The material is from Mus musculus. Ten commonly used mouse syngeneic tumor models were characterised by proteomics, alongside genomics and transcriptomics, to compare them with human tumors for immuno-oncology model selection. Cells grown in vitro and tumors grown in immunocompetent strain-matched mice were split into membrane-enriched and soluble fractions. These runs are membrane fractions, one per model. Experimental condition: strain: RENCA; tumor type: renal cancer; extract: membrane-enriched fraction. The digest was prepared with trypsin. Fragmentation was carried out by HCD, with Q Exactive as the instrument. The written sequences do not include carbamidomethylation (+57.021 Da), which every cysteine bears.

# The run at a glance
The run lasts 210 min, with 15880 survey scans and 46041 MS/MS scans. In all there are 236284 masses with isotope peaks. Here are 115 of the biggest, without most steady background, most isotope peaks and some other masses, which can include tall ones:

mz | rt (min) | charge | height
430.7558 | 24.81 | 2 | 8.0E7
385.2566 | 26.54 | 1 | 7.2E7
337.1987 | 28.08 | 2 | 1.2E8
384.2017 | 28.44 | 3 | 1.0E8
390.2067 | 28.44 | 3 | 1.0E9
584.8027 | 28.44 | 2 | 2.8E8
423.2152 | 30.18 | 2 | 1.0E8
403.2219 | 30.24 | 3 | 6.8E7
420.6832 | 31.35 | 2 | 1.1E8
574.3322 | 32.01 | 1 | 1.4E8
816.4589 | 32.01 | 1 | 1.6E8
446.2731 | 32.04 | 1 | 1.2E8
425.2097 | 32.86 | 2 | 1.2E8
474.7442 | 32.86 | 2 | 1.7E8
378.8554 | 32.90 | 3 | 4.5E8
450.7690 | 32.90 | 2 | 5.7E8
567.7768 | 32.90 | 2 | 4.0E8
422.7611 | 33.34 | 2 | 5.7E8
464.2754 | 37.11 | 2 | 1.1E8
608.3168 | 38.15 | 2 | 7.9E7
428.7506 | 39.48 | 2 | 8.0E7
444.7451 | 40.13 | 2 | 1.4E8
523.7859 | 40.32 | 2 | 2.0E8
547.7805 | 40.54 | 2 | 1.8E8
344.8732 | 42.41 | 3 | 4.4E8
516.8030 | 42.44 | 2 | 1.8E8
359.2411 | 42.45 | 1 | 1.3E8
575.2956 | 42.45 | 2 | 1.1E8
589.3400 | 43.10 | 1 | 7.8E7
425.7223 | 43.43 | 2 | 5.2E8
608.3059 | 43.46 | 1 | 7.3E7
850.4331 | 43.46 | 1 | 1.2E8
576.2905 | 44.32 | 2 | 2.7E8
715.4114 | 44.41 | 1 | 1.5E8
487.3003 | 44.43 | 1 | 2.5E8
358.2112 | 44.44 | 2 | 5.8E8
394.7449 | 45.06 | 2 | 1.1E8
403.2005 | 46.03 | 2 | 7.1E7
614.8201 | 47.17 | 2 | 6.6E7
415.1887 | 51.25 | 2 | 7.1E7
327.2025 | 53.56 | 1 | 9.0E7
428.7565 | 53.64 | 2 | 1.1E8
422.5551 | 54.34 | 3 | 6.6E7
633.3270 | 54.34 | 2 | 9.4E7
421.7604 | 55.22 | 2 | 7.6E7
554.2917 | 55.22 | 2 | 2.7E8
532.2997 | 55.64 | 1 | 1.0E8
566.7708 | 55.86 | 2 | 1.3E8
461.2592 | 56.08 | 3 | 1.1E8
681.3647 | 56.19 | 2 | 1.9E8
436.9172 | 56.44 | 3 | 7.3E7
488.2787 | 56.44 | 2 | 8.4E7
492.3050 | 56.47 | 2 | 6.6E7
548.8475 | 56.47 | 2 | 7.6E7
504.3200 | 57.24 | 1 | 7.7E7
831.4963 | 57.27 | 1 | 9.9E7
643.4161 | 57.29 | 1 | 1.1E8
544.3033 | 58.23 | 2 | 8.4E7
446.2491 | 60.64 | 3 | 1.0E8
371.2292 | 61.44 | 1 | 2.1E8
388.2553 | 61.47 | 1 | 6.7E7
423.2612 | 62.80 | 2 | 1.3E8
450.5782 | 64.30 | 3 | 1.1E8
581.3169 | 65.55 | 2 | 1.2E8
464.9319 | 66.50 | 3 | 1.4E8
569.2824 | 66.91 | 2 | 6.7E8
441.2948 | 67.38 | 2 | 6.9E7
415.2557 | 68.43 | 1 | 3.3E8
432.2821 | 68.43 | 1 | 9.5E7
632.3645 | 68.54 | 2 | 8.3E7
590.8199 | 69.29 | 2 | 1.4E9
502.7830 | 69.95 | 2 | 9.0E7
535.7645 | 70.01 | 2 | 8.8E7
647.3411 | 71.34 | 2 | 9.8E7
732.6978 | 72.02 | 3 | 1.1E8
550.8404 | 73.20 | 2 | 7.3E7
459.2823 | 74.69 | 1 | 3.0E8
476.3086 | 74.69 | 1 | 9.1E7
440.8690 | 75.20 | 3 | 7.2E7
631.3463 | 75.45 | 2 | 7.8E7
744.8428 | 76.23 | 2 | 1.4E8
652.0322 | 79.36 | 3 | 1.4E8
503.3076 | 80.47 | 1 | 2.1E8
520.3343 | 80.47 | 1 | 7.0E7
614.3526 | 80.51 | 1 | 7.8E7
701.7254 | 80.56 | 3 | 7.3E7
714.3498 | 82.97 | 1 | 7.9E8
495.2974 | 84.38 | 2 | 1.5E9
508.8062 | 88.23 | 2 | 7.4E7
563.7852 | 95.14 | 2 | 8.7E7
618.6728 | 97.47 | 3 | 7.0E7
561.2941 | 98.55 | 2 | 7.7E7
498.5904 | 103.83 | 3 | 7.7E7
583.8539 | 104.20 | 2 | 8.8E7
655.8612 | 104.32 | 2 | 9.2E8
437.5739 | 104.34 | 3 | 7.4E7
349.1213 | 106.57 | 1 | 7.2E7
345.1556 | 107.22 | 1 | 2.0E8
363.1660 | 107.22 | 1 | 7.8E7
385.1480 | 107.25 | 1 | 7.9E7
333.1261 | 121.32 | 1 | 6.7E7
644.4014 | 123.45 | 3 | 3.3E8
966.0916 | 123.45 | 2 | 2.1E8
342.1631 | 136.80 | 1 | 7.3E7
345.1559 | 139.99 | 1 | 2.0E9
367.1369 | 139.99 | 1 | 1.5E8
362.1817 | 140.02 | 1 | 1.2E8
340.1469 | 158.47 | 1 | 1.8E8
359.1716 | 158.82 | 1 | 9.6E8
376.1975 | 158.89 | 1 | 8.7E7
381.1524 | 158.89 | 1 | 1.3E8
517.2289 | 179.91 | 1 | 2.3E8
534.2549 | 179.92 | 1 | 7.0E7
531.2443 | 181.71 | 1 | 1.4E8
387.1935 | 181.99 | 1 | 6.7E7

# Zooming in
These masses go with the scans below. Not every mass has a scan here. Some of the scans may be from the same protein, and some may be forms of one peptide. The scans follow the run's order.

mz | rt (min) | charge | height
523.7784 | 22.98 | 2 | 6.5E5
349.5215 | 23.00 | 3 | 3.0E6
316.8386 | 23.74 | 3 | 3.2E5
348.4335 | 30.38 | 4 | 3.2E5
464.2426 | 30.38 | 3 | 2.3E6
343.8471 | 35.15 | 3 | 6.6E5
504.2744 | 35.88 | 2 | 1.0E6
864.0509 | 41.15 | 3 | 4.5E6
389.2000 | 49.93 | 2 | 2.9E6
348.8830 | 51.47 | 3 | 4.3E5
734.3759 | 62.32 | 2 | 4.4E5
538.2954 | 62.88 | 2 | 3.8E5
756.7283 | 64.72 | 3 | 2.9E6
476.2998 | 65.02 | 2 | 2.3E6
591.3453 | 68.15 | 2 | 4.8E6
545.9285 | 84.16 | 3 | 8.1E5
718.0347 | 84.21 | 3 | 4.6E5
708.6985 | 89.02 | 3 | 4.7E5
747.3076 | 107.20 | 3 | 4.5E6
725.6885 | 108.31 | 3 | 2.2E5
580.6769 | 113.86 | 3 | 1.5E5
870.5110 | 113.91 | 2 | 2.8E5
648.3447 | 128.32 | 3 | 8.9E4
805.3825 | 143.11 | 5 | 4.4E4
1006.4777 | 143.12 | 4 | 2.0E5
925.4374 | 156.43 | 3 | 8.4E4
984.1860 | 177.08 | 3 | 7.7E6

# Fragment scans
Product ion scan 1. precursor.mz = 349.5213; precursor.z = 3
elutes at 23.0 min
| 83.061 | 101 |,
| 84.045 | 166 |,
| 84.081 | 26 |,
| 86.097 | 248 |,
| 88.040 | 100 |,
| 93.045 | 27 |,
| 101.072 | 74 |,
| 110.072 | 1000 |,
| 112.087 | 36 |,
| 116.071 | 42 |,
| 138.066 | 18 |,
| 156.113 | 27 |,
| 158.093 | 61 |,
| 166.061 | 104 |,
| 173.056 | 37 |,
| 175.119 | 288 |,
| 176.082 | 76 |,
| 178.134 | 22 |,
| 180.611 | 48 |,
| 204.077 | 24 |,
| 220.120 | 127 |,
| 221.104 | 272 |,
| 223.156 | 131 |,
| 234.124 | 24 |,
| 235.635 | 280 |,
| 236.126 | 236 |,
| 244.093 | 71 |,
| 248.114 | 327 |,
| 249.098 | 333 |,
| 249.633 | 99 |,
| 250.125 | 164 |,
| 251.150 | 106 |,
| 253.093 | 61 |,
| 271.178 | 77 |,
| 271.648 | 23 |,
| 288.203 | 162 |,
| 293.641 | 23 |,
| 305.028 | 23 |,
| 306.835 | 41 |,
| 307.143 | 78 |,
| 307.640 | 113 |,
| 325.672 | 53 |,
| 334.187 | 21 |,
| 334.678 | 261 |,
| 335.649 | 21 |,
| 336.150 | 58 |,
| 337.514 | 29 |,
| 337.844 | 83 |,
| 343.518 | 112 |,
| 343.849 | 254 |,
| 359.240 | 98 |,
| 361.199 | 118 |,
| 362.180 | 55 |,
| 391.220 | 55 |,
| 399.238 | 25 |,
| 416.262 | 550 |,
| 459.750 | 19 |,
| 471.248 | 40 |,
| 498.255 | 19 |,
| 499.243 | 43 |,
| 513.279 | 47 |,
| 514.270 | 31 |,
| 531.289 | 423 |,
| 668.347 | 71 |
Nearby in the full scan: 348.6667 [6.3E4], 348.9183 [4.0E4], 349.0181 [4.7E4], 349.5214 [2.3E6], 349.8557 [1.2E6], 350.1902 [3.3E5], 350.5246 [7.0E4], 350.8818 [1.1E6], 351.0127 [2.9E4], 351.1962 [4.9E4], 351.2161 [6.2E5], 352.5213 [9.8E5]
Peaks accounted for: 175.119: y1 +R, 288.203: y2 +L, 359.240: y3 +A, 416.262: y4 +G, 531.289: y5 +D, 668.347: y6 +H, 334.678: y6^2, 391.220: y7^2 +I, 459.750: y8^2 +H, 306.835: y8^3, 158.093: y1-NH3, 271.178: y2-NH3, 399.238: y4-NH3, 513.279: y5-H2O, 325.672: y6-H2O^2, 248.114: b2-H2O, 249.098: b2-NH3, 361.199: b3-H2O, 362.180: b3-NH3, 498.255: b4-H2O, 499.243: b4-NH3, 249.633: b4-H2O^2, 250.125: b4-NH3^2, 307.143: b5-H2O^2, 307.640: b5-NH3^2, 336.150: b6-NH3^2, 101.072: a1, 343.518: precursor-H2O^3, 343.849: precursor-NH3^3, 173.056: internal DG, 223.156: internal HI-CO, 244.093: internal DGA, 251.150: internal HI, 253.093: internal HD, 84.045: immonium Q-NH3, 86.097: immonium L/I, 88.040: immonium D, 110.072: immonium H, 112.087: immonium R-NH3
Putative peptide: QHIHDGALR, 99%

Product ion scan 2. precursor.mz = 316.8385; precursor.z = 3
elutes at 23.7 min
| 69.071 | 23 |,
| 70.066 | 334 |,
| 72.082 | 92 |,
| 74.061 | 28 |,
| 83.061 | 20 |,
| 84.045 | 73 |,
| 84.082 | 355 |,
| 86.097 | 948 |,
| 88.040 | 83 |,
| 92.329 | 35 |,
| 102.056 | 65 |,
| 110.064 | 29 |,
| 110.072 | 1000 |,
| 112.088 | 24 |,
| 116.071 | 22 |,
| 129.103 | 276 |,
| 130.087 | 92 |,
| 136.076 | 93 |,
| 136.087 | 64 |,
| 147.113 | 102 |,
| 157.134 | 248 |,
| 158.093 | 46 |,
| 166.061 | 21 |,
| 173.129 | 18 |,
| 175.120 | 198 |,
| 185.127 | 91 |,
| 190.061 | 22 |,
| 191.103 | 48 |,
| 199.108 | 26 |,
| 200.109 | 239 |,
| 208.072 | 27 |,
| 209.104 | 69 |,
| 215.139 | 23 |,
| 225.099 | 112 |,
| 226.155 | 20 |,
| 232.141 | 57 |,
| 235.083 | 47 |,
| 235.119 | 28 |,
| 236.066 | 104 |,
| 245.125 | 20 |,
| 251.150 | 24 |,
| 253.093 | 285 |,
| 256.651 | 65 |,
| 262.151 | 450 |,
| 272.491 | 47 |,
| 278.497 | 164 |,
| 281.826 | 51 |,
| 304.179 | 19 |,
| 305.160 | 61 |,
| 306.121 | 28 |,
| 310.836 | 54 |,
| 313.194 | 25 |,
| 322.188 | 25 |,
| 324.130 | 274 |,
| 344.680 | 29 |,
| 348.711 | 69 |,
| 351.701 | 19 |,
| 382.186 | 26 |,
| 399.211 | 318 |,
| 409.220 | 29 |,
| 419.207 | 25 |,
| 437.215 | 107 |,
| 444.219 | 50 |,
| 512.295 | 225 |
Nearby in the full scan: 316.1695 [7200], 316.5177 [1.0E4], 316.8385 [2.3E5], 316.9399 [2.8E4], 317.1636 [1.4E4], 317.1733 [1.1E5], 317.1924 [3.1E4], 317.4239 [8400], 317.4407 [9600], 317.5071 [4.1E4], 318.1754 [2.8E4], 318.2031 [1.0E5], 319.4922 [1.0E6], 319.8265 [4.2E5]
Peaks accounted for: 175.120: y1 +R, 262.151: y2 +S, 399.211: y3 +H, 200.109: y3^2, 512.295: y4 +L, 256.651: y4^2, 313.194: y5^2 +I, 348.711: y6^2 +A, 278.497: y7^3 +H, 253.093: b2 +DH, 324.130: b3 +A, 437.215: b4 +I, 158.093: y1-NH3, 245.125: y2-NH3, 382.186: y3-NH3, 191.103: y3-H2O^2, 235.083: b2-H2O, 306.121: b3-H2O, 419.207: b4-H2O, 88.040: a1, 225.099: a2, 409.220: a4, 310.836: precursor-H2O^3, 157.134: internal AI-CO, 185.127: internal AI, 209.104: internal HA, 251.150: internal LH, 322.188: internal HAI, 86.097: immonium L/I, 110.072: immonium H, 112.088: immonium R-NH3
Putative peptide: DHAILHSR, 99%

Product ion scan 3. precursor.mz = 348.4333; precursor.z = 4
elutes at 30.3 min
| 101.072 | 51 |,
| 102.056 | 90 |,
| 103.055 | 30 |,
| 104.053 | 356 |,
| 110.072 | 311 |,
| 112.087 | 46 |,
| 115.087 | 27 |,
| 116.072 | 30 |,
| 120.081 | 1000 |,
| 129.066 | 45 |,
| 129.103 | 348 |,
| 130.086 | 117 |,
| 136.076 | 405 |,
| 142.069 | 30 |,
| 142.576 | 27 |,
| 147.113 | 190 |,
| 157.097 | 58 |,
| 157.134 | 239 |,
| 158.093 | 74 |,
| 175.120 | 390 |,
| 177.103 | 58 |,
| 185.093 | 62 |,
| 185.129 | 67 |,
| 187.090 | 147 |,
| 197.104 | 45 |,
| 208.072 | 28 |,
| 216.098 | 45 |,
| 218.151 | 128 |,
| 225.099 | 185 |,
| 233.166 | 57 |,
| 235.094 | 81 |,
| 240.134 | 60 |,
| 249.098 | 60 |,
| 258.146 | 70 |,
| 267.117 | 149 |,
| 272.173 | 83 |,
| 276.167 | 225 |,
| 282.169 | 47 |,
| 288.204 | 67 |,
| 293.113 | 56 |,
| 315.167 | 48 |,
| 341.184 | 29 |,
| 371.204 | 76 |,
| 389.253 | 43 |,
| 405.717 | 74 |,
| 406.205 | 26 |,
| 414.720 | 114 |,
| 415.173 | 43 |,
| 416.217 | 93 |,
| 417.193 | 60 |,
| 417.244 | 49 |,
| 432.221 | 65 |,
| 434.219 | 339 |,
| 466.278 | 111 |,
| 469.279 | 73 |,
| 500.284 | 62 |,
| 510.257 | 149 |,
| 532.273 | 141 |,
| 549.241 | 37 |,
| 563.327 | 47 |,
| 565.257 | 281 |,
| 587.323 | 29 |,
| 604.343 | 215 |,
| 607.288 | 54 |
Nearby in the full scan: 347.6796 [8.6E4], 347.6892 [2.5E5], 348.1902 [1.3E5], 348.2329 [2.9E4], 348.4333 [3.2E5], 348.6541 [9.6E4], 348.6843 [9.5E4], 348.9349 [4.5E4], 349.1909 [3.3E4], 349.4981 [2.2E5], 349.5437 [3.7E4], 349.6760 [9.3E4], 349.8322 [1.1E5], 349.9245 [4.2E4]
Peaks accounted for: 175.120: y1 +R, 276.167: y2 +T, 389.253: y3 +I, 604.343: y5 +SQ, 371.204: y6^2 +H, 414.720: y7^2 +S, 258.146: b2 +KE, 416.217: b4 +TG, 406.205: b11^3, 158.093: y1-NH3, 500.284: y4-NH3, 405.717: y7-H2O^2, 240.134: b2-H2O, 341.184: b3-H2O, 101.072: immonium Q, 102.056: immonium E, 110.072: immonium H, 112.087: immonium R-NH3, 120.081: immonium F
Putative peptide: KETGFSHSQITR, 99%

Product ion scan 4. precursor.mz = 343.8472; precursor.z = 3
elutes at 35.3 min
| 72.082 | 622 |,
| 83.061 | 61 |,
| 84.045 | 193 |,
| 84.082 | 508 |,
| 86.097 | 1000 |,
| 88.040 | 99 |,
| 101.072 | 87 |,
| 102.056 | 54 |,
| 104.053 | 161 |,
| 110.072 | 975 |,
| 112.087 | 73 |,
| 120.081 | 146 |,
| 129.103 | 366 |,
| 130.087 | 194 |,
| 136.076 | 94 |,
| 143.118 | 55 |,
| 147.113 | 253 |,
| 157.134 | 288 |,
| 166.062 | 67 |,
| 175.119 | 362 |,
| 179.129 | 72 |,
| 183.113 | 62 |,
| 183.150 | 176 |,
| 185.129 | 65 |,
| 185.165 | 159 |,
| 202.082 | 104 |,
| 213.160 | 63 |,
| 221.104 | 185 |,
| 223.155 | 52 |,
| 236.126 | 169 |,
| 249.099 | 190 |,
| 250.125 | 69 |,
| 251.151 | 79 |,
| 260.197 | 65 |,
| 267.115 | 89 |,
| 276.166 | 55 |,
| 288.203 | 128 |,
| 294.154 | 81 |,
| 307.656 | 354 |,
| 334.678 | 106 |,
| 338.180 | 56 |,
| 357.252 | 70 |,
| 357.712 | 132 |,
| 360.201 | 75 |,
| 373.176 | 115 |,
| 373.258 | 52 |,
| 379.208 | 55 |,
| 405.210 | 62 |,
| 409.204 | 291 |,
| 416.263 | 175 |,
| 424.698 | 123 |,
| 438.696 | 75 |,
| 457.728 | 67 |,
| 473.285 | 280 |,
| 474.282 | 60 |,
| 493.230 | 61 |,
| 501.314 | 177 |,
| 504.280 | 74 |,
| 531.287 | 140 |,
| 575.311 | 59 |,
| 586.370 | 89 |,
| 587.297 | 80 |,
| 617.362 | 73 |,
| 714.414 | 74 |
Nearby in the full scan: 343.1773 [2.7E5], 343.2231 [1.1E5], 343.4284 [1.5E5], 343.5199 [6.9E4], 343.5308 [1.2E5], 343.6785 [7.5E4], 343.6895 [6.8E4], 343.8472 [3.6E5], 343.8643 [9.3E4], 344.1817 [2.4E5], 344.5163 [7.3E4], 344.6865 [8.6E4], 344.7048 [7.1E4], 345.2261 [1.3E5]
Relative to scan 1, this peptide measures about 17.02 Da lighter. The peaks in common include scan 1's y1, y2, y4, y5 and y6^2.
Peaks accounted for: 175.119: y1 +R, 288.203: y2 +L, 416.263: y4 +GA, 531.287: y5 +D, 334.678: y6^2 +H, 249.099: b2 +(-17.03)-QH, 250.125: b4^2 +IH, 84.045: a1, 221.104: a2, 86.097: immonium L/I, 88.040: immonium D, 101.072: immonium Q, 110.072: immonium H, 112.087: immonium R-NH3
Putative peptide: (-17.03)-QHIHDGALR, 99%

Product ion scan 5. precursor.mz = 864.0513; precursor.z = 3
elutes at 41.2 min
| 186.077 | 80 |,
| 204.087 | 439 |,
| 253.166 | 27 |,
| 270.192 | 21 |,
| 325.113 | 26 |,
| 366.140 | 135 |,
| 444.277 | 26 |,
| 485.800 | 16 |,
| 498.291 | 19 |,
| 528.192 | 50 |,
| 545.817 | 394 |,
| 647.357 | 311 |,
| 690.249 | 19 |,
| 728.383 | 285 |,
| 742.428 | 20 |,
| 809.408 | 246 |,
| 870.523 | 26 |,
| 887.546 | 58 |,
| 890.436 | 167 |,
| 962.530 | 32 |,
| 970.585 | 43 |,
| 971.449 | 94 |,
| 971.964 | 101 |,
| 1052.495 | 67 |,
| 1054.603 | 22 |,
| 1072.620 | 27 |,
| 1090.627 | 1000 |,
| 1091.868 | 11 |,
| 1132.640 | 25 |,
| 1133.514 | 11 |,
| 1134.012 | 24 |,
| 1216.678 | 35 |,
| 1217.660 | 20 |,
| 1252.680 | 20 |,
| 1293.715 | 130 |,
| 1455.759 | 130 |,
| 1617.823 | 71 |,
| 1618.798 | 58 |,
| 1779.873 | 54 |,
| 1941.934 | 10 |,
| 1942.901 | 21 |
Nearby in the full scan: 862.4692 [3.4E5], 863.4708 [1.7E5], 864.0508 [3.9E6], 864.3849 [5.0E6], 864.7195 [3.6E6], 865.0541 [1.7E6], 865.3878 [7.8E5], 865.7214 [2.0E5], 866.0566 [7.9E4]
Peaks accounted for: none
Putative peptide: no confident match

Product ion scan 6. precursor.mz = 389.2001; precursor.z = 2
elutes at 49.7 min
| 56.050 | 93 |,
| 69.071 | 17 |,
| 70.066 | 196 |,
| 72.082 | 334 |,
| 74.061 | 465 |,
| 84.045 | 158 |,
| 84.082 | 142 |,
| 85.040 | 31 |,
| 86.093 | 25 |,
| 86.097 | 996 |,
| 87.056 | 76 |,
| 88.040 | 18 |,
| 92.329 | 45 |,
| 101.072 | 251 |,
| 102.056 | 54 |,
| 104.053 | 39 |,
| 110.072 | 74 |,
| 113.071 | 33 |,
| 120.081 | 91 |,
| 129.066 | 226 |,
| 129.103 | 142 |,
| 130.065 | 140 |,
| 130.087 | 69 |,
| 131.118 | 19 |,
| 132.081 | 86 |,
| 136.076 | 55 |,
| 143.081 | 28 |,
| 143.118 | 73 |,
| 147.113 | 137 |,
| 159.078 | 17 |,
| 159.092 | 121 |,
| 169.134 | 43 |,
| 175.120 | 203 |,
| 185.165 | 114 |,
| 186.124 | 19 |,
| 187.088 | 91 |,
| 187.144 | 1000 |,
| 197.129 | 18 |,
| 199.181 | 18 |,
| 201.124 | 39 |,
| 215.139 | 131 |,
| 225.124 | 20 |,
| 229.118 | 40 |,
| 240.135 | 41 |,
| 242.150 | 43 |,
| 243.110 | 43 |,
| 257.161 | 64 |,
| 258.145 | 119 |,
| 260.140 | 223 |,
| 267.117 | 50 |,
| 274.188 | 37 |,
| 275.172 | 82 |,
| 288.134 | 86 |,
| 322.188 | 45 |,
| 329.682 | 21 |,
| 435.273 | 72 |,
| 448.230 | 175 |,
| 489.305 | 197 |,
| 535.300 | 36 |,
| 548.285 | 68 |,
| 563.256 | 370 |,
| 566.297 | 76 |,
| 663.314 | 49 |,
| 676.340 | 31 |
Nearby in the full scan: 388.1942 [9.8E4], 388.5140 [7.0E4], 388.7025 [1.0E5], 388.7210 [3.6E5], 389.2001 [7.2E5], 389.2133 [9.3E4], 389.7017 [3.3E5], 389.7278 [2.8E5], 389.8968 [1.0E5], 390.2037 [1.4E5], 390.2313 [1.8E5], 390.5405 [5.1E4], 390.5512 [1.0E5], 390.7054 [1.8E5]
Peaks accounted for: 175.120: y1 +R, 548.285: y4 +EFP, 676.340: y6 +GA, 159.078: b2 +TG, 74.061: a1, 70.066: immonium P, 84.045: immonium E-H2O, 102.056: immonium E, 120.081: immonium F
Putative peptide: TGAEFPR, 60%; else something unlisted, 40%

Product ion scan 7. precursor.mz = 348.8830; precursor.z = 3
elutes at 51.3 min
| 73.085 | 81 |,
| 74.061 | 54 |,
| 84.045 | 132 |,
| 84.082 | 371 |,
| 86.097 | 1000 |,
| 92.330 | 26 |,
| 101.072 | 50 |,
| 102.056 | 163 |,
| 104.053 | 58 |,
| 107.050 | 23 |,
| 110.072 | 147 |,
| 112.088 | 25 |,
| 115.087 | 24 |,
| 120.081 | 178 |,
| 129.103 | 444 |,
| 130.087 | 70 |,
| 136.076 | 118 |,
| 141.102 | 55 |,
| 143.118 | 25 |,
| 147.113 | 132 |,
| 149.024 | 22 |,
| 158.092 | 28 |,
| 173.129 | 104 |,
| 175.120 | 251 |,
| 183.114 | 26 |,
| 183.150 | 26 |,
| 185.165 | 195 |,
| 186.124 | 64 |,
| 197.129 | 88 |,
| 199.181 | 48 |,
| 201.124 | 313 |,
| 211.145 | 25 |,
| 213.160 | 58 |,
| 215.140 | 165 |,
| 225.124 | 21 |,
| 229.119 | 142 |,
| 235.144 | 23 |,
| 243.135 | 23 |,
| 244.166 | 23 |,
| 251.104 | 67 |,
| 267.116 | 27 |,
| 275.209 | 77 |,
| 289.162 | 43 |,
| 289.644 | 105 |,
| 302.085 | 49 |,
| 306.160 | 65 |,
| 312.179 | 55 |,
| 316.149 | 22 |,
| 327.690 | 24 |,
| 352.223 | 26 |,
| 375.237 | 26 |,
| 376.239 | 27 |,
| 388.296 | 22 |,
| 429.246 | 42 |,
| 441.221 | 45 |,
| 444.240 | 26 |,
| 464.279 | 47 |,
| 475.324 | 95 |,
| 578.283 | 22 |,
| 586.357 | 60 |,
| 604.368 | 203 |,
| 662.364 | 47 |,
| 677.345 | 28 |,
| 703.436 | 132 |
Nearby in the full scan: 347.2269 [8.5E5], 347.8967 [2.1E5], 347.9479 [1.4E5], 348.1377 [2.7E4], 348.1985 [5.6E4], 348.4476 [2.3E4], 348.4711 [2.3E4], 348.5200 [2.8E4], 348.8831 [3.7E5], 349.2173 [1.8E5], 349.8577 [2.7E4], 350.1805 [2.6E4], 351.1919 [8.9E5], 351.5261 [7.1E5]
Peaks accounted for: 147.113: y1 +K, 74.061: y1^2, 275.209: y2 +K, 388.296: y3 +L, 475.324: y4 +S, 604.368: y5 +E, 703.436: y6 +V, 352.223: y6^2, 229.119: b2 +VE, 129.103: y1-H2O, 130.087: y1-NH3, 586.357: y5-H2O, 464.279: y8-H2O^2, 201.124: a2, 316.149: internal VES, 84.045: immonium E-H2O, 84.082: immonium K-NH3, 86.097: immonium L/I, 102.056: immonium E
Putative peptide: VELVESLKK, 99%

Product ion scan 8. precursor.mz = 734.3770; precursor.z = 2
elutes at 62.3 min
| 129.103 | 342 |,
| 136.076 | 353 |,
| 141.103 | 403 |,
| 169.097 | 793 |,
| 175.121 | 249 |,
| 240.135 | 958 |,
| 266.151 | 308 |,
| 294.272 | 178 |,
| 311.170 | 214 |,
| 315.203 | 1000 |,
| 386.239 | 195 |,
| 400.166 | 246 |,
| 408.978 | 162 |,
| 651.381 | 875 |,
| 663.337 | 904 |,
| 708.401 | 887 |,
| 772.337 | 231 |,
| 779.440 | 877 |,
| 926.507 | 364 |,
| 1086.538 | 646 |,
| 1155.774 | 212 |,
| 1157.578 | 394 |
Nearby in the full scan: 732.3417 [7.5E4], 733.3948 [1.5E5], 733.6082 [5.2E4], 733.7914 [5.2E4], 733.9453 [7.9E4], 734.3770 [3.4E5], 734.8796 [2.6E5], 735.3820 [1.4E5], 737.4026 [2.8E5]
Peaks accounted for: 315.203: y3 +PAK, 386.239: y4 +A, 651.381: y7 +PPA, 708.401: y8 +G, 779.440: y9 +A, 926.507: y10 +F, 1086.538: y11 +C, 1157.578: y12 +A, 663.337: y14^2 +PA, 240.135: b3 +AAP, 311.170: b4 +A, 129.103: y1-H2O, 141.103: internal AP-CO, 169.097: internal AP, 266.151: internal PPA, 400.166: internal PAAC
Putative peptide: AAPAACFAGPPAAPAK, 99%

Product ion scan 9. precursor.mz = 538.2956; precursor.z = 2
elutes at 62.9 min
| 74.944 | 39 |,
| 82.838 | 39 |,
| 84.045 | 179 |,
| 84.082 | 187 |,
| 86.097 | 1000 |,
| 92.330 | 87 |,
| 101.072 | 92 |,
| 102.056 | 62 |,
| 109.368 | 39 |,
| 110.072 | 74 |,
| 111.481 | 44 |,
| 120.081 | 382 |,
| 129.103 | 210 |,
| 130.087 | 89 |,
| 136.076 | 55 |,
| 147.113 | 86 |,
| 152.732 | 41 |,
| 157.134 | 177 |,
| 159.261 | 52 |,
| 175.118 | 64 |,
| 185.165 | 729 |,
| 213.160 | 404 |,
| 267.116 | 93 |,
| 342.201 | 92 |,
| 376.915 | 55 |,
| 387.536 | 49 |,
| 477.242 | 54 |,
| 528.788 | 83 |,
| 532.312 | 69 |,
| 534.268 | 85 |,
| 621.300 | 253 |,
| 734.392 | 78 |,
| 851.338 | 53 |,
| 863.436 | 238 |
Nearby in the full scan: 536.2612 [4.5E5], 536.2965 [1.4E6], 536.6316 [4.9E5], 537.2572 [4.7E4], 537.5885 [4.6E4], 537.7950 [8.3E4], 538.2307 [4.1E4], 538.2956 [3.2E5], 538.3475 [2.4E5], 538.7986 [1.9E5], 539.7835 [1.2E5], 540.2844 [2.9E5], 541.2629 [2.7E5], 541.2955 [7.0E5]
Peaks accounted for: 147.113: y1 +K, 477.242: y4 +GCI, 534.268: y5 +G, 621.300: y6 +S, 734.392: y7 +L, 863.436: y8 +E, 213.160: b2 +LV, 342.201: b3 +E, 129.103: y1-H2O, 130.087: y1-NH3, 185.165: a2, 84.045: immonium E-H2O, 84.082: immonium K-NH3, 86.097: immonium L/I, 102.056: immonium E
Putative peptide: LVELSGGCIK, 99%

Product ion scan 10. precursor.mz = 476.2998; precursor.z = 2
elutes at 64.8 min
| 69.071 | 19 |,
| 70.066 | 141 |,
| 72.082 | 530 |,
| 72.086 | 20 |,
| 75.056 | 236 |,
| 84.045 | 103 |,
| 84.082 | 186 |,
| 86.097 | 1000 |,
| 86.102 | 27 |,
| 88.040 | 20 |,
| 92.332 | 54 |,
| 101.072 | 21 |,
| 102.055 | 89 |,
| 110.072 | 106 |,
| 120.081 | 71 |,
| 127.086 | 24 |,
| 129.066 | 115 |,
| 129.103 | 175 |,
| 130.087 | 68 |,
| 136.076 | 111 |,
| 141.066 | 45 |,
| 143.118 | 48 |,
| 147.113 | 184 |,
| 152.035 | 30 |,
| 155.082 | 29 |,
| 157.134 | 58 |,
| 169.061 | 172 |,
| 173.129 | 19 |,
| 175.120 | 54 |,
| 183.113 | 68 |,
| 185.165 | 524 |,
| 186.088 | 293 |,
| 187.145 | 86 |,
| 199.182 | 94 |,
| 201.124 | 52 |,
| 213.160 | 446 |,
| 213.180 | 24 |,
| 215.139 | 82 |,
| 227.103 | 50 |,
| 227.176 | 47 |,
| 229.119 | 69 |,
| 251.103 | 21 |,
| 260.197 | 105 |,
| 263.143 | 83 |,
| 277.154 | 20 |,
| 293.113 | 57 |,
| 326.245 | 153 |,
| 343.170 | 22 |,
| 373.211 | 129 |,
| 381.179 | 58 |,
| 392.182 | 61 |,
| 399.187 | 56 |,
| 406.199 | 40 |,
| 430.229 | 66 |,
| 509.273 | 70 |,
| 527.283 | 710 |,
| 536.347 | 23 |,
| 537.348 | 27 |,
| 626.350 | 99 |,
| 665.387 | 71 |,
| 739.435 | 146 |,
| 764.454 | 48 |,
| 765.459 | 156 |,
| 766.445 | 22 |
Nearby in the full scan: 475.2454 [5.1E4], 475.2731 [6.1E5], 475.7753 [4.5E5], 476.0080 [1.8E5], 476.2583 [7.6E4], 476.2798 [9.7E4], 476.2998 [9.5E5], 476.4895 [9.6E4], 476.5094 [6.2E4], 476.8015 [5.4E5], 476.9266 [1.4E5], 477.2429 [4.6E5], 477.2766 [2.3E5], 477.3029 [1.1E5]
Peaks accounted for: 147.113: y1 +K, 373.211: y3 +PE, 430.229: y4 +G, 527.283: y5 +P, 626.350: y6 +V, 739.435: y7 +L, 213.160: b2 +VL, 326.245: b3 +L, 129.103: y1-H2O, 130.087: y1-NH3, 509.273: y5-H2O, 185.165: a2, 127.086: internal PG-CO, 155.082: internal PG, 199.182: internal LL-CO, 227.103: internal PE, 227.176: internal LL, 381.179: internal PGPE, 70.066: immonium P, 72.082: immonium V, 84.045: immonium E-H2O, 84.082: immonium K-NH3, 86.097: immonium L/I, 102.055: immonium E
Putative peptide: VLLVPGPEK, 99%

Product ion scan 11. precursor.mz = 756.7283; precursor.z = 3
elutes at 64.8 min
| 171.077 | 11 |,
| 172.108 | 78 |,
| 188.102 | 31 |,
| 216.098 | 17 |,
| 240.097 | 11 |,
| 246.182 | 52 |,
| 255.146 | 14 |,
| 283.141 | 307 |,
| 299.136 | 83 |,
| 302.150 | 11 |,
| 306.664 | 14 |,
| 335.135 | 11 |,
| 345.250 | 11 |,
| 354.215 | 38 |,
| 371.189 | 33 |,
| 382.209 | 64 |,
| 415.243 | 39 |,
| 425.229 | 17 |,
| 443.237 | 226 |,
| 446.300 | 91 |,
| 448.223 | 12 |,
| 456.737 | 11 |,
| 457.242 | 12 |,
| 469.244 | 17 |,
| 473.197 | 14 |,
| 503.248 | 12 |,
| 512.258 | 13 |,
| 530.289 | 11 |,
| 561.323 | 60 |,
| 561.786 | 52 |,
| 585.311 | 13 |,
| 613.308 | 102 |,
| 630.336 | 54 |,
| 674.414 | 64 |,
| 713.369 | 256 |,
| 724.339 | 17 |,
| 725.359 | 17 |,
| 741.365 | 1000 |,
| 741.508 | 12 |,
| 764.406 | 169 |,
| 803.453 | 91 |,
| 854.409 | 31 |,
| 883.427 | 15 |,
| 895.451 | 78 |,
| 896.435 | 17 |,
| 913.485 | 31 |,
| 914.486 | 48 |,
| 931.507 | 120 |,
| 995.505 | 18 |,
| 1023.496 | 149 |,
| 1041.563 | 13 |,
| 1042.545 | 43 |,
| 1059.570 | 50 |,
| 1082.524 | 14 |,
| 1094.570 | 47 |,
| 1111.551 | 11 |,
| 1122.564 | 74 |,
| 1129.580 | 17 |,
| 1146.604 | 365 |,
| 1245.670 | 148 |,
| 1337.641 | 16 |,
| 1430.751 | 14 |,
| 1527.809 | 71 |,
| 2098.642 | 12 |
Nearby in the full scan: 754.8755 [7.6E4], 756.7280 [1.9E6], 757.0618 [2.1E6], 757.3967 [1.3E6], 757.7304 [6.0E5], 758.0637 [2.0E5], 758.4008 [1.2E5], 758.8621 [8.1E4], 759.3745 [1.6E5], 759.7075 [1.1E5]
Peaks accounted for: 1059.570: y10, 530.289: y10^2, 1146.604: y11 +S, 283.141: b3 +GQP, 1122.564: b10, 561.786: b10^2, 1041.563: y10-H2O, 1042.545: y10-NH3, 1129.580: y11-NH3, 931.507: b8-NH3, 995.505: b19-NH3^2, 255.146: a3
Putative peptide: GQPRQRPQSSSDSPSALRASR, 60%; else something unlisted, 40%

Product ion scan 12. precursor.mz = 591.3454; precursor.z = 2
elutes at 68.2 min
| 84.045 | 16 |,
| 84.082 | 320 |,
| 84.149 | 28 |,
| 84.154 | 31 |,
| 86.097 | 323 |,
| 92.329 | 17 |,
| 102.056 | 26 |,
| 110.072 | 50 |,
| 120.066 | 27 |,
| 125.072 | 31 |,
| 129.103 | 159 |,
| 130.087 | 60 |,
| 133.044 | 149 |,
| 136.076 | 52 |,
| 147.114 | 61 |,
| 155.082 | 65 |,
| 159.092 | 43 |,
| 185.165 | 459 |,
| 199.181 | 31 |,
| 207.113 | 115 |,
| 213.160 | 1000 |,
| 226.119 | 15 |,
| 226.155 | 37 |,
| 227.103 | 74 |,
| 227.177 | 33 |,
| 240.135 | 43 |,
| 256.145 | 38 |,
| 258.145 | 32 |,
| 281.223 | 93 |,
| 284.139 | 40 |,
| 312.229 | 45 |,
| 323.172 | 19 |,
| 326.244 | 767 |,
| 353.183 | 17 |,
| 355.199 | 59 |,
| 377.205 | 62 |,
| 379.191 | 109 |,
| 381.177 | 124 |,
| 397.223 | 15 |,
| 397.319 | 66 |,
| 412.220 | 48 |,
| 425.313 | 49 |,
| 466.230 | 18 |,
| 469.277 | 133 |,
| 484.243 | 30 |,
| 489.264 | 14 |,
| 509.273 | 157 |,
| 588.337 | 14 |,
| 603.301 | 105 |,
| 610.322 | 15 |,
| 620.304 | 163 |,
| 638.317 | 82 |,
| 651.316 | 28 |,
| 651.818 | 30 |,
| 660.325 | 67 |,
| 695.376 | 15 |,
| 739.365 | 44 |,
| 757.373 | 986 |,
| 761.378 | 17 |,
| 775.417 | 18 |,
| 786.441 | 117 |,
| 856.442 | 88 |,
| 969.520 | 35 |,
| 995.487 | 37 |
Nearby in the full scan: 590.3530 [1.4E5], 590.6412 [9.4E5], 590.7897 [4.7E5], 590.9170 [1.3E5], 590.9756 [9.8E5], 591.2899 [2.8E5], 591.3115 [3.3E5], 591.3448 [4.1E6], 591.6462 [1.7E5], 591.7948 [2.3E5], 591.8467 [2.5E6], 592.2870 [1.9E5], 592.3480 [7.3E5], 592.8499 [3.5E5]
Compared with scan 10, the neutral mass is about 230.09 Da heavier. The peaks in common include that scan's b2 and b3. Moved by the same mass: that scan's y1 to 377.205 (y3 here), y3 to 603.301 (y5 here), y4 to 660.325 (y6 here), y5 to 757.373 (y7 here), y6 to 856.442 (y8 here).
Peaks accounted for: 120.066: y1 +T, 377.205: y3 +KE, 603.301: y5 +PE, 660.325: y6 +G, 757.373: y7 +P, 379.191: y7^2, 856.442: y8 +V, 969.520: y9 +L, 213.160: b2 +VL, 326.244: b3 +L, 425.313: b4 +V, 102.056: y1-H2O, 739.365: y7-H2O, 185.165: a2, 397.319: a4, 155.082: internal PG, 199.181: internal LL-CO, 227.103: internal PE, 227.177: internal LL, 240.135: internal EK-H2O, 258.145: internal EK, 355.199: internal PEK, 381.177: internal PGPE, 412.220: internal GPEK, 484.243: internal PEKE, 509.273: internal PGPEK, 638.317: internal PGPEKE, 84.045: immonium E-H2O, 84.082: immonium K-NH3, 86.097: immonium L/I
Putative peptide: VLLVPGPEKET, 99%

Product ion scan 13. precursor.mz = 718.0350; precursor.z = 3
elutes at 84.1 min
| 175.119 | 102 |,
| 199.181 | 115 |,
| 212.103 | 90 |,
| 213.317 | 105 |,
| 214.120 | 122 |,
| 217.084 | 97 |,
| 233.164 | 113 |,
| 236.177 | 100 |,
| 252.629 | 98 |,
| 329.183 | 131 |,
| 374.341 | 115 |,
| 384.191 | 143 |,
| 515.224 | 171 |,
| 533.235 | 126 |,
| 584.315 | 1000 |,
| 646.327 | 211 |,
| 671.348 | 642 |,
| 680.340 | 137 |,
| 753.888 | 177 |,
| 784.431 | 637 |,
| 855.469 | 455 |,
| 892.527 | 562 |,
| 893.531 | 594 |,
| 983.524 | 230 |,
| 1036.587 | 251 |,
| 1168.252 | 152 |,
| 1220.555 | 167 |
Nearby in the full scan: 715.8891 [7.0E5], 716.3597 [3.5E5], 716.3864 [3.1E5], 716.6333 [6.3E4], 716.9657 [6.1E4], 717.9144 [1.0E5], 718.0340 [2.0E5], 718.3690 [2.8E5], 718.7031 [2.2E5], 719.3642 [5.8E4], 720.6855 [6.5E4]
Peaks accounted for: 175.119: y1 +R, 584.315: y5, 671.348: y6 +S, 784.431: y7 +L, 855.469: y8 +A, 983.524: y9 +Q, 753.888: y14^2, 533.235: b6, 646.327: b7 +I, 515.224: b6-H2O, 212.103: internal PN
Putative peptide: MSGGSLIPSPNQQALSPQPSR, 90%

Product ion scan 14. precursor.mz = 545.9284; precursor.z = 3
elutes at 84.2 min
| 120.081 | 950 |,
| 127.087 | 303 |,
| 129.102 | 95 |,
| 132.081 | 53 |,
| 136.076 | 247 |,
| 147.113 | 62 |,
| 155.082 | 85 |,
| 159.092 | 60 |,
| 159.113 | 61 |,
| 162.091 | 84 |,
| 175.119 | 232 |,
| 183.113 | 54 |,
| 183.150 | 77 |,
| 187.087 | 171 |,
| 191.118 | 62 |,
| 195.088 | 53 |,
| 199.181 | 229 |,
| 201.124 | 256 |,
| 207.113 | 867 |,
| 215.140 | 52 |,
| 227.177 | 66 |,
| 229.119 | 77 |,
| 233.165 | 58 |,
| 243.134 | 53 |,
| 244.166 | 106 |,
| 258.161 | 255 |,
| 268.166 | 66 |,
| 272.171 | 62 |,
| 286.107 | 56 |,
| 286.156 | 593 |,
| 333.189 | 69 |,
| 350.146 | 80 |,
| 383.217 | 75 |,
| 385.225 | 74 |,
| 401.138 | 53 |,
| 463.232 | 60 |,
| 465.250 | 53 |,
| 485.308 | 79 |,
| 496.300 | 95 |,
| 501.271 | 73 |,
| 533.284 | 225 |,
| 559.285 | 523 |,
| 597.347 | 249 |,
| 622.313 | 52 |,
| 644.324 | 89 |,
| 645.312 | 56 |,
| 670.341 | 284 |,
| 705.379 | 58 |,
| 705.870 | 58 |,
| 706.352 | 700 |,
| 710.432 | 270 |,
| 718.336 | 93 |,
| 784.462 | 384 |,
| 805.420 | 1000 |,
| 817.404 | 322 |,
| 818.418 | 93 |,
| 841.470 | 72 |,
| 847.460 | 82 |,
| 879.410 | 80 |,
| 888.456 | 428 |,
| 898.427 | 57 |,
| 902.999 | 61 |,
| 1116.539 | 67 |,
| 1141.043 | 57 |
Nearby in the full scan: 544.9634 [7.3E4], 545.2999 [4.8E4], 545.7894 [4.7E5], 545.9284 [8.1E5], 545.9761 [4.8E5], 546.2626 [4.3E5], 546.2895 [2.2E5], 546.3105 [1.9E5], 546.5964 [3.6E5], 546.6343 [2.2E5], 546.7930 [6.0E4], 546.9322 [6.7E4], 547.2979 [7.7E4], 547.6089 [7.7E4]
Peaks accounted for: 175.119: y1 +R, 383.217: y3 +AH, 496.300: y4 +I, 597.347: y5 +T, 710.432: y6 +L, 841.470: y7 +M, 120.081: immonium F
Putative peptide: EAFADCTMLTIAHR, 99%

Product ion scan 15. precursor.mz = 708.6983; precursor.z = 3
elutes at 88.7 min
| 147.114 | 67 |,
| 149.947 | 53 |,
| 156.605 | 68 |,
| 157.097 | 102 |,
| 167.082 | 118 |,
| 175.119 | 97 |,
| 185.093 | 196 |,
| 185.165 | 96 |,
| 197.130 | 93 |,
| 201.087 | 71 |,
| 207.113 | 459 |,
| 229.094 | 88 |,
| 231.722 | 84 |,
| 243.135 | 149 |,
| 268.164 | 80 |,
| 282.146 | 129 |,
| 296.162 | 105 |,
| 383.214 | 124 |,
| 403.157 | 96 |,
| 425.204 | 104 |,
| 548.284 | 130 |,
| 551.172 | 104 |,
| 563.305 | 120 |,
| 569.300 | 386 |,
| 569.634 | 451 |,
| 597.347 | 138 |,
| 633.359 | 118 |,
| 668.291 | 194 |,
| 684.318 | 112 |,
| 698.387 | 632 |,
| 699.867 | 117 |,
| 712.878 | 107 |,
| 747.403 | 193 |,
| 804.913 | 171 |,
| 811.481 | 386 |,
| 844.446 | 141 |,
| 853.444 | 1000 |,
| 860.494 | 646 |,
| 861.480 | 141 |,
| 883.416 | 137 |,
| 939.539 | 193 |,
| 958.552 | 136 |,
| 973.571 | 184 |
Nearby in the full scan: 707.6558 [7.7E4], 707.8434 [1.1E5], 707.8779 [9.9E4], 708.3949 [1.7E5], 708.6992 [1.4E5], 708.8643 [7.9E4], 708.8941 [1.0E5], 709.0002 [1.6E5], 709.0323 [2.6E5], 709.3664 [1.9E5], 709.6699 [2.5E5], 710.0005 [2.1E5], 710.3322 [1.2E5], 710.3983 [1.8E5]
Peaks accounted for: 175.119: y1 +R, 383.214: y3 +AH, 597.347: y5 +TL, 698.387: y6 +T, 811.481: y7 +L, 939.539: y8 +Q, 712.878: y13^2, 804.913: y15^2 +PS, 853.444: y16^2 +P, 747.403: y14-H2O^2, 844.446: y16-H2O^2, 207.113: a2, 157.097: internal PS-CO, 167.082: internal PS-H2O, 185.093: internal PS, 282.146: internal PSP
Putative peptide: SFPSPPSPSSDVQLTTLAHR, 90%

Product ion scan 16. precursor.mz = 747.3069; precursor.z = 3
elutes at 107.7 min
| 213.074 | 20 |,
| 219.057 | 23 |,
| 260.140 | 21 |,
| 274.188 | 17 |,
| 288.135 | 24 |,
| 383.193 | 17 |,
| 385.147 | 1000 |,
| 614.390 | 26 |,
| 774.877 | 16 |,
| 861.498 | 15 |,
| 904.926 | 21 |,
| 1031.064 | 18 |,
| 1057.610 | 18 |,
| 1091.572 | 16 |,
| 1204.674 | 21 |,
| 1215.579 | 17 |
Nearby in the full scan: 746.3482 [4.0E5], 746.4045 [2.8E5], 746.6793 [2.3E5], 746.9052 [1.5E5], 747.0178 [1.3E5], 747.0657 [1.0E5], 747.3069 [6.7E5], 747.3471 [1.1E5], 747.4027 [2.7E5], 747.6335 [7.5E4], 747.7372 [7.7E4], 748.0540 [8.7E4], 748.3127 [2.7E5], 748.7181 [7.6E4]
Peaks accounted for: none
Putative peptide: unknown

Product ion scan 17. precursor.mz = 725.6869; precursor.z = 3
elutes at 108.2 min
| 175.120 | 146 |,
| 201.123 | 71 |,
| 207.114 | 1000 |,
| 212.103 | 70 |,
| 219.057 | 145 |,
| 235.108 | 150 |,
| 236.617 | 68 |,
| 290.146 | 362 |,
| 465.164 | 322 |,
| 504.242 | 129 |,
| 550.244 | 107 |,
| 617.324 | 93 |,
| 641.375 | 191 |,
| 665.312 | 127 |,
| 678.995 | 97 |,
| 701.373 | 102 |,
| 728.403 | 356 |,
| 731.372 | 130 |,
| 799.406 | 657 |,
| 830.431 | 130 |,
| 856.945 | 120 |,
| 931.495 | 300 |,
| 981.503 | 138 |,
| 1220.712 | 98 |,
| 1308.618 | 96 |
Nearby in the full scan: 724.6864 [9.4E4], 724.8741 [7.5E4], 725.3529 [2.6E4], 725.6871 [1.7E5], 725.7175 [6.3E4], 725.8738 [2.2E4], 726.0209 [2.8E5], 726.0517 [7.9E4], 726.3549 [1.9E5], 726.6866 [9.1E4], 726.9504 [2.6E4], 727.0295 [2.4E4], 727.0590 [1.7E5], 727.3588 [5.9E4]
Peaks accounted for: 175.120: y1 +R, 290.146: y2 +D, 504.242: y4 +VD, 617.324: y5 +I, 981.503: y8 +NHL, 799.406: y13^2, 235.108: b2 +SF, 465.164: b4 +DD, 207.114: a2, 212.103: internal PN
Putative peptide: SFDDIPNYELNHLIVDDR, 90%

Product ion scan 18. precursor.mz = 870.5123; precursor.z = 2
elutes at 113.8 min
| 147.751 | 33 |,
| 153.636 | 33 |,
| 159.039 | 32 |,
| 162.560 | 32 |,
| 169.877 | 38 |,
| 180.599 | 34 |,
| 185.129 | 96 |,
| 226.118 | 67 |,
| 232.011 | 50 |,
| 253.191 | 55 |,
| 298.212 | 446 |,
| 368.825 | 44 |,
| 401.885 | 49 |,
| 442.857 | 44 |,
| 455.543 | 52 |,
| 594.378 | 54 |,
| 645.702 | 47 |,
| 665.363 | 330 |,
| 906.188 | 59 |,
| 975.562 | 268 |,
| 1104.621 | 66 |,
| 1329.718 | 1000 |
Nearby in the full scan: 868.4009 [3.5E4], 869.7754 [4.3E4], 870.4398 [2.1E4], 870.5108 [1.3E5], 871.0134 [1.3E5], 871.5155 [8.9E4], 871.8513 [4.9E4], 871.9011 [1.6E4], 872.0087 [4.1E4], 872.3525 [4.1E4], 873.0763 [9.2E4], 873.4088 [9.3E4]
Peaks accounted for: 975.562: y9, 1329.718: y12 +PQE, 665.363: y12^2, 185.129: b2 +LA, 298.212: b3 +I, 226.118: internal PQ
Putative peptide: LAIIPQEPVLFSGTVR, 90%

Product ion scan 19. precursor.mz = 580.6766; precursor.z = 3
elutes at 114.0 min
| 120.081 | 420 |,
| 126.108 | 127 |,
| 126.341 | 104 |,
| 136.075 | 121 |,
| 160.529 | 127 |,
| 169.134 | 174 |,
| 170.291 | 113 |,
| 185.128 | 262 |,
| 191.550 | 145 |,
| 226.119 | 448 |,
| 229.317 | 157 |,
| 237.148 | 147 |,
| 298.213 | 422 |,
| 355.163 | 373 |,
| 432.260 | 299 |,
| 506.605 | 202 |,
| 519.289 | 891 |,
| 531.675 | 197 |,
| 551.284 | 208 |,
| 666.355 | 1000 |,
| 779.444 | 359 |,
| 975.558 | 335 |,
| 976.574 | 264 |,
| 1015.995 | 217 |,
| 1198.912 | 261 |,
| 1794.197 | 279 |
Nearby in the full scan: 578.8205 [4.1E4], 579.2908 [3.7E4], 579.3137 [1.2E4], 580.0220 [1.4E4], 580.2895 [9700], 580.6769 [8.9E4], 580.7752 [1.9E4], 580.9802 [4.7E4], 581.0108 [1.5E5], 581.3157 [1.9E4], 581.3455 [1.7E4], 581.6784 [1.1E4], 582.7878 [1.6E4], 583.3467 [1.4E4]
The same neutral mass as scan 18, in a different charge state and at about the same time. Recurring here: that scan's b2, b3 and y9.
Peaks accounted for: 432.260: y4, 519.289: y5 +S, 666.355: y6 +F, 779.444: y7 +L, 975.558: y9 +PV, 185.128: b2 +LA, 298.213: b3 +I, 226.119: internal PQ, 355.163: internal PQE, 551.284: internal PQEPV, 120.081: immonium F
Putative peptide: LAIIPQEPVLFSGTVR, 90%

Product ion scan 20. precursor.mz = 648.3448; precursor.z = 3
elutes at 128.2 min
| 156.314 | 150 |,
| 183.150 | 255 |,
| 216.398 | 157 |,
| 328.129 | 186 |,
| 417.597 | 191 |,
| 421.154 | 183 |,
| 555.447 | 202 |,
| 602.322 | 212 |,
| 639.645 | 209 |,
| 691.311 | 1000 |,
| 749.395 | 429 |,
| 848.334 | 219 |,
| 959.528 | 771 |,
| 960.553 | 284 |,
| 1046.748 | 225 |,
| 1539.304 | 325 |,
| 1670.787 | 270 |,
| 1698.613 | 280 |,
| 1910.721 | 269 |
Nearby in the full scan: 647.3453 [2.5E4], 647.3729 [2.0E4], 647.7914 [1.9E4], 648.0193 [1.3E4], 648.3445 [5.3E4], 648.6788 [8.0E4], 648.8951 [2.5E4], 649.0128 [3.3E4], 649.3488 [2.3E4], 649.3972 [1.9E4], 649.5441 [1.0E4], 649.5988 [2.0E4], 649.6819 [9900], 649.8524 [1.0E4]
Peaks accounted for: 602.322: y6, 749.395: y7 +F, 959.528: y9 +PL, 691.311: b6
Putative peptide: M(+15.99)DPALFPPVPLFSGVPSR, 60%; else something unlisted, 40%

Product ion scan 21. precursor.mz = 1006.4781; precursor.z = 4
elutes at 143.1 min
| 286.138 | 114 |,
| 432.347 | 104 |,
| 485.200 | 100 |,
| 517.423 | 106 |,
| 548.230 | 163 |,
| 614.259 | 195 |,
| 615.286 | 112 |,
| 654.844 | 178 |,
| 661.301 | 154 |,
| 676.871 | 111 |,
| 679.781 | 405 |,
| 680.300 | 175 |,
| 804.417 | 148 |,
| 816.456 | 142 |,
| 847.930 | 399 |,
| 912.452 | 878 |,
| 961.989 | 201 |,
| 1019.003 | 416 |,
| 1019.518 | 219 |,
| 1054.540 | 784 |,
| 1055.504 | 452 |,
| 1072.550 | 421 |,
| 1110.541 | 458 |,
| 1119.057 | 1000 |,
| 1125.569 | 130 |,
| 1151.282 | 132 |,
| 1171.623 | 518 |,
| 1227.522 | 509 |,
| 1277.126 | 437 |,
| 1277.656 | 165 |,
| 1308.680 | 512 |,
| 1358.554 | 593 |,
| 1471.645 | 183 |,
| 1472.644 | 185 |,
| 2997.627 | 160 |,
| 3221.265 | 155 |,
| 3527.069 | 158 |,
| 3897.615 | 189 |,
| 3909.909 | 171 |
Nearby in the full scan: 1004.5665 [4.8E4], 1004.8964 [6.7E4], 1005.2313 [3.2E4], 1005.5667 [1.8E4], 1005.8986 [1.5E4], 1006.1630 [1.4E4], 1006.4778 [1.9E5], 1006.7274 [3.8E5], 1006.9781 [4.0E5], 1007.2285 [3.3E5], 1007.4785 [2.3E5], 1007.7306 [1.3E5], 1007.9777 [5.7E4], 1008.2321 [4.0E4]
Peaks accounted for: 1072.550: y9, 1171.623: y10 +V, 1308.680: y11 +H, 654.844: y11^2, 804.417: y14^2 +AEV, 847.930: y15^2 +S, 912.452: y16^2 +E, 961.989: y17^2 +V, 1019.003: y18^2 +N, 1054.540: y19^2 +A, 1119.057: y20^2 +E, 286.138: b3 +DLG, 548.230: b5 +MM, 661.301: b6 +I, 1227.522: b11, 614.259: b11^2, 1358.554: b12 +M, 679.781: b12^2, 1471.645: b13 +I, 1055.504: y9-NH3, 1110.541: y20-NH3^2, 1472.644: b13 M+1
Putative peptide: DLGMMIHEQGDMIDSIEANVESAEVHVQQANQQLSR, 90%

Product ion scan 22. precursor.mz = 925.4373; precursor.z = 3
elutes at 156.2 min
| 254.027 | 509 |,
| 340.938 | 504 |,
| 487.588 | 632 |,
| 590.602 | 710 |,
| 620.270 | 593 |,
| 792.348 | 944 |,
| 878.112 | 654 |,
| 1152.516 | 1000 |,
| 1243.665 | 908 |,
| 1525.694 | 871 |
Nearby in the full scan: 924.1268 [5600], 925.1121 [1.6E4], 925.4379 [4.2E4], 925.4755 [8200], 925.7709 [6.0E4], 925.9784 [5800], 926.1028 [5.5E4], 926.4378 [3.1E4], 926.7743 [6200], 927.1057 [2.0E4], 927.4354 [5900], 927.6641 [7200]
Peaks accounted for: 620.270: y5, 792.348: y7 +TA, 1152.516: y10 +SCL, 1525.694: y13 +PYL
Putative peptide: FCCVDVLEILPYLSCLTASDQDR, 60%; else something unlisted, 40%

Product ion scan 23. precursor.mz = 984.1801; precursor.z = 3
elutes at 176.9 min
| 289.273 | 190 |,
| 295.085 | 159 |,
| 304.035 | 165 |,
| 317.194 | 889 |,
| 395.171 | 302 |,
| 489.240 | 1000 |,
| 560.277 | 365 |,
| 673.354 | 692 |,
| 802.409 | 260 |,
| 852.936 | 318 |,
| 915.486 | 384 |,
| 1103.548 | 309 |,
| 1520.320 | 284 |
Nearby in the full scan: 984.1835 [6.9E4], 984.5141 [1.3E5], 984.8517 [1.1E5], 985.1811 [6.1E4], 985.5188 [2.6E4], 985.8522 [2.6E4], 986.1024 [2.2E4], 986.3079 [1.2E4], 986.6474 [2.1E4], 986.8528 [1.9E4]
Peaks accounted for: 317.194: y3 +AAR, 489.240: y5 +GN(+0.98), 560.277: y6 +A, 673.354: y7 +L, 802.409: y8 +E, 915.486: y9 +L, 1103.548: b12
Putative peptide: VGAGAPVYM(+15.99)AAVLEYLTAEILELAGN(+0.98)AAR, 85%; else something unlisted, 15%

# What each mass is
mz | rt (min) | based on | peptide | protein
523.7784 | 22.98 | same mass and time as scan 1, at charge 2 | QHIHDGALR | Mogs
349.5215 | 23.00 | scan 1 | QHIHDGALR | Mogs
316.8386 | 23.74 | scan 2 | DHAILHSR | Adpgk
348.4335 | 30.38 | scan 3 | KETGFSHSQITR | Chp1
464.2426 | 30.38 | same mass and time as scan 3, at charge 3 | KETGFSHSQITR | Chp1
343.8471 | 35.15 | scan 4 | (-17.03)-QHIHDGALR | Mogs
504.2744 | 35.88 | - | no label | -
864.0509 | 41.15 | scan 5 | no label | -
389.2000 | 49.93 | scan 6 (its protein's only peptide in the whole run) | TGAEFPR (uncertain) | Mcm10, if the peptide is right (rests on one peptide)
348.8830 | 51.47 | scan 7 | VELVESLKK | Aup1
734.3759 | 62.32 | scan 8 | AAPAACFAGPPAAPAK | Cebpb
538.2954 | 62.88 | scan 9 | LVELSGGCIK | Abcc5
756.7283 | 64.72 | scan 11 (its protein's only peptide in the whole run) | GQPRQRPQSSSDSPSALRASR (uncertain) | Pim1, if the peptide is right (rests on one peptide)
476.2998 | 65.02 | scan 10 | VLLVPGPEK | Vat1
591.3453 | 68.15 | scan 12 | VLLVPGPEKET | Vat1
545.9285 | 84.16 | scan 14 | EAFADCTMLTIAHR | Abcc5
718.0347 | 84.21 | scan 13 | MSGGSLIPSPNQQALSPQPSR | Mavs
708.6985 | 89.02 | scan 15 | SFPSPPSPSSDVQLTTLAHR | Aup1
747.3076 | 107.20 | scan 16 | no label | -
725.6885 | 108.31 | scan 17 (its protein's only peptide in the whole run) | SFDDIPNYELNHLIVDDR | Chst12 (rests on one peptide)
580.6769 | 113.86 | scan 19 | LAIIPQEPVLFSGTVR | Abcc5
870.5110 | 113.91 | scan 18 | LAIIPQEPVLFSGTVR | Abcc5
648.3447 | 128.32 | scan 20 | M(+15.99)DPALFPPVPLFSGVPSR (uncertain) | Mogs, if the peptide is right
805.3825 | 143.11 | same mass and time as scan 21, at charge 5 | DLGMMIHEQGDMIDSIEANVESAEVHVQQANQQLSR | Stx7
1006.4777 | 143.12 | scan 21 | DLGMMIHEQGDMIDSIEANVESAEVHVQQANQQLSR | Stx7
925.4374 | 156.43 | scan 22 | FCCVDVLEILPYLSCLTASDQDR (uncertain) | Mavs, if the peptide is right
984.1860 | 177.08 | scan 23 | VGAGAPVYM(+15.99)AAVLEYLTAEILELAGN(+0.98)AAR | Hist2h2aa1 (or a close relative)

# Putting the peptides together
- Scans 7 and 15: 2 peptides of Lipid droplet-regulating VLDL assembly factor AUP1 (Aup1, P70295). These scans cover residues 136-144 and 284-303 of its 410 residues.
- Scans 9, 14, 18 and 19: 3 peptides of ATP-binding cassette sub-family C member 5 (Abcc5, Q9R1X5). These scans cover residues 1242-1251, 1269-1284 and 1373-1386 of its 1436 residues.
- Scans 10 and 12: 2 peptides of Synaptic vesicle membrane protein VAT-1 homolog (Vat1, Q62465). These scans cover residues 396-406 of its 406 residues.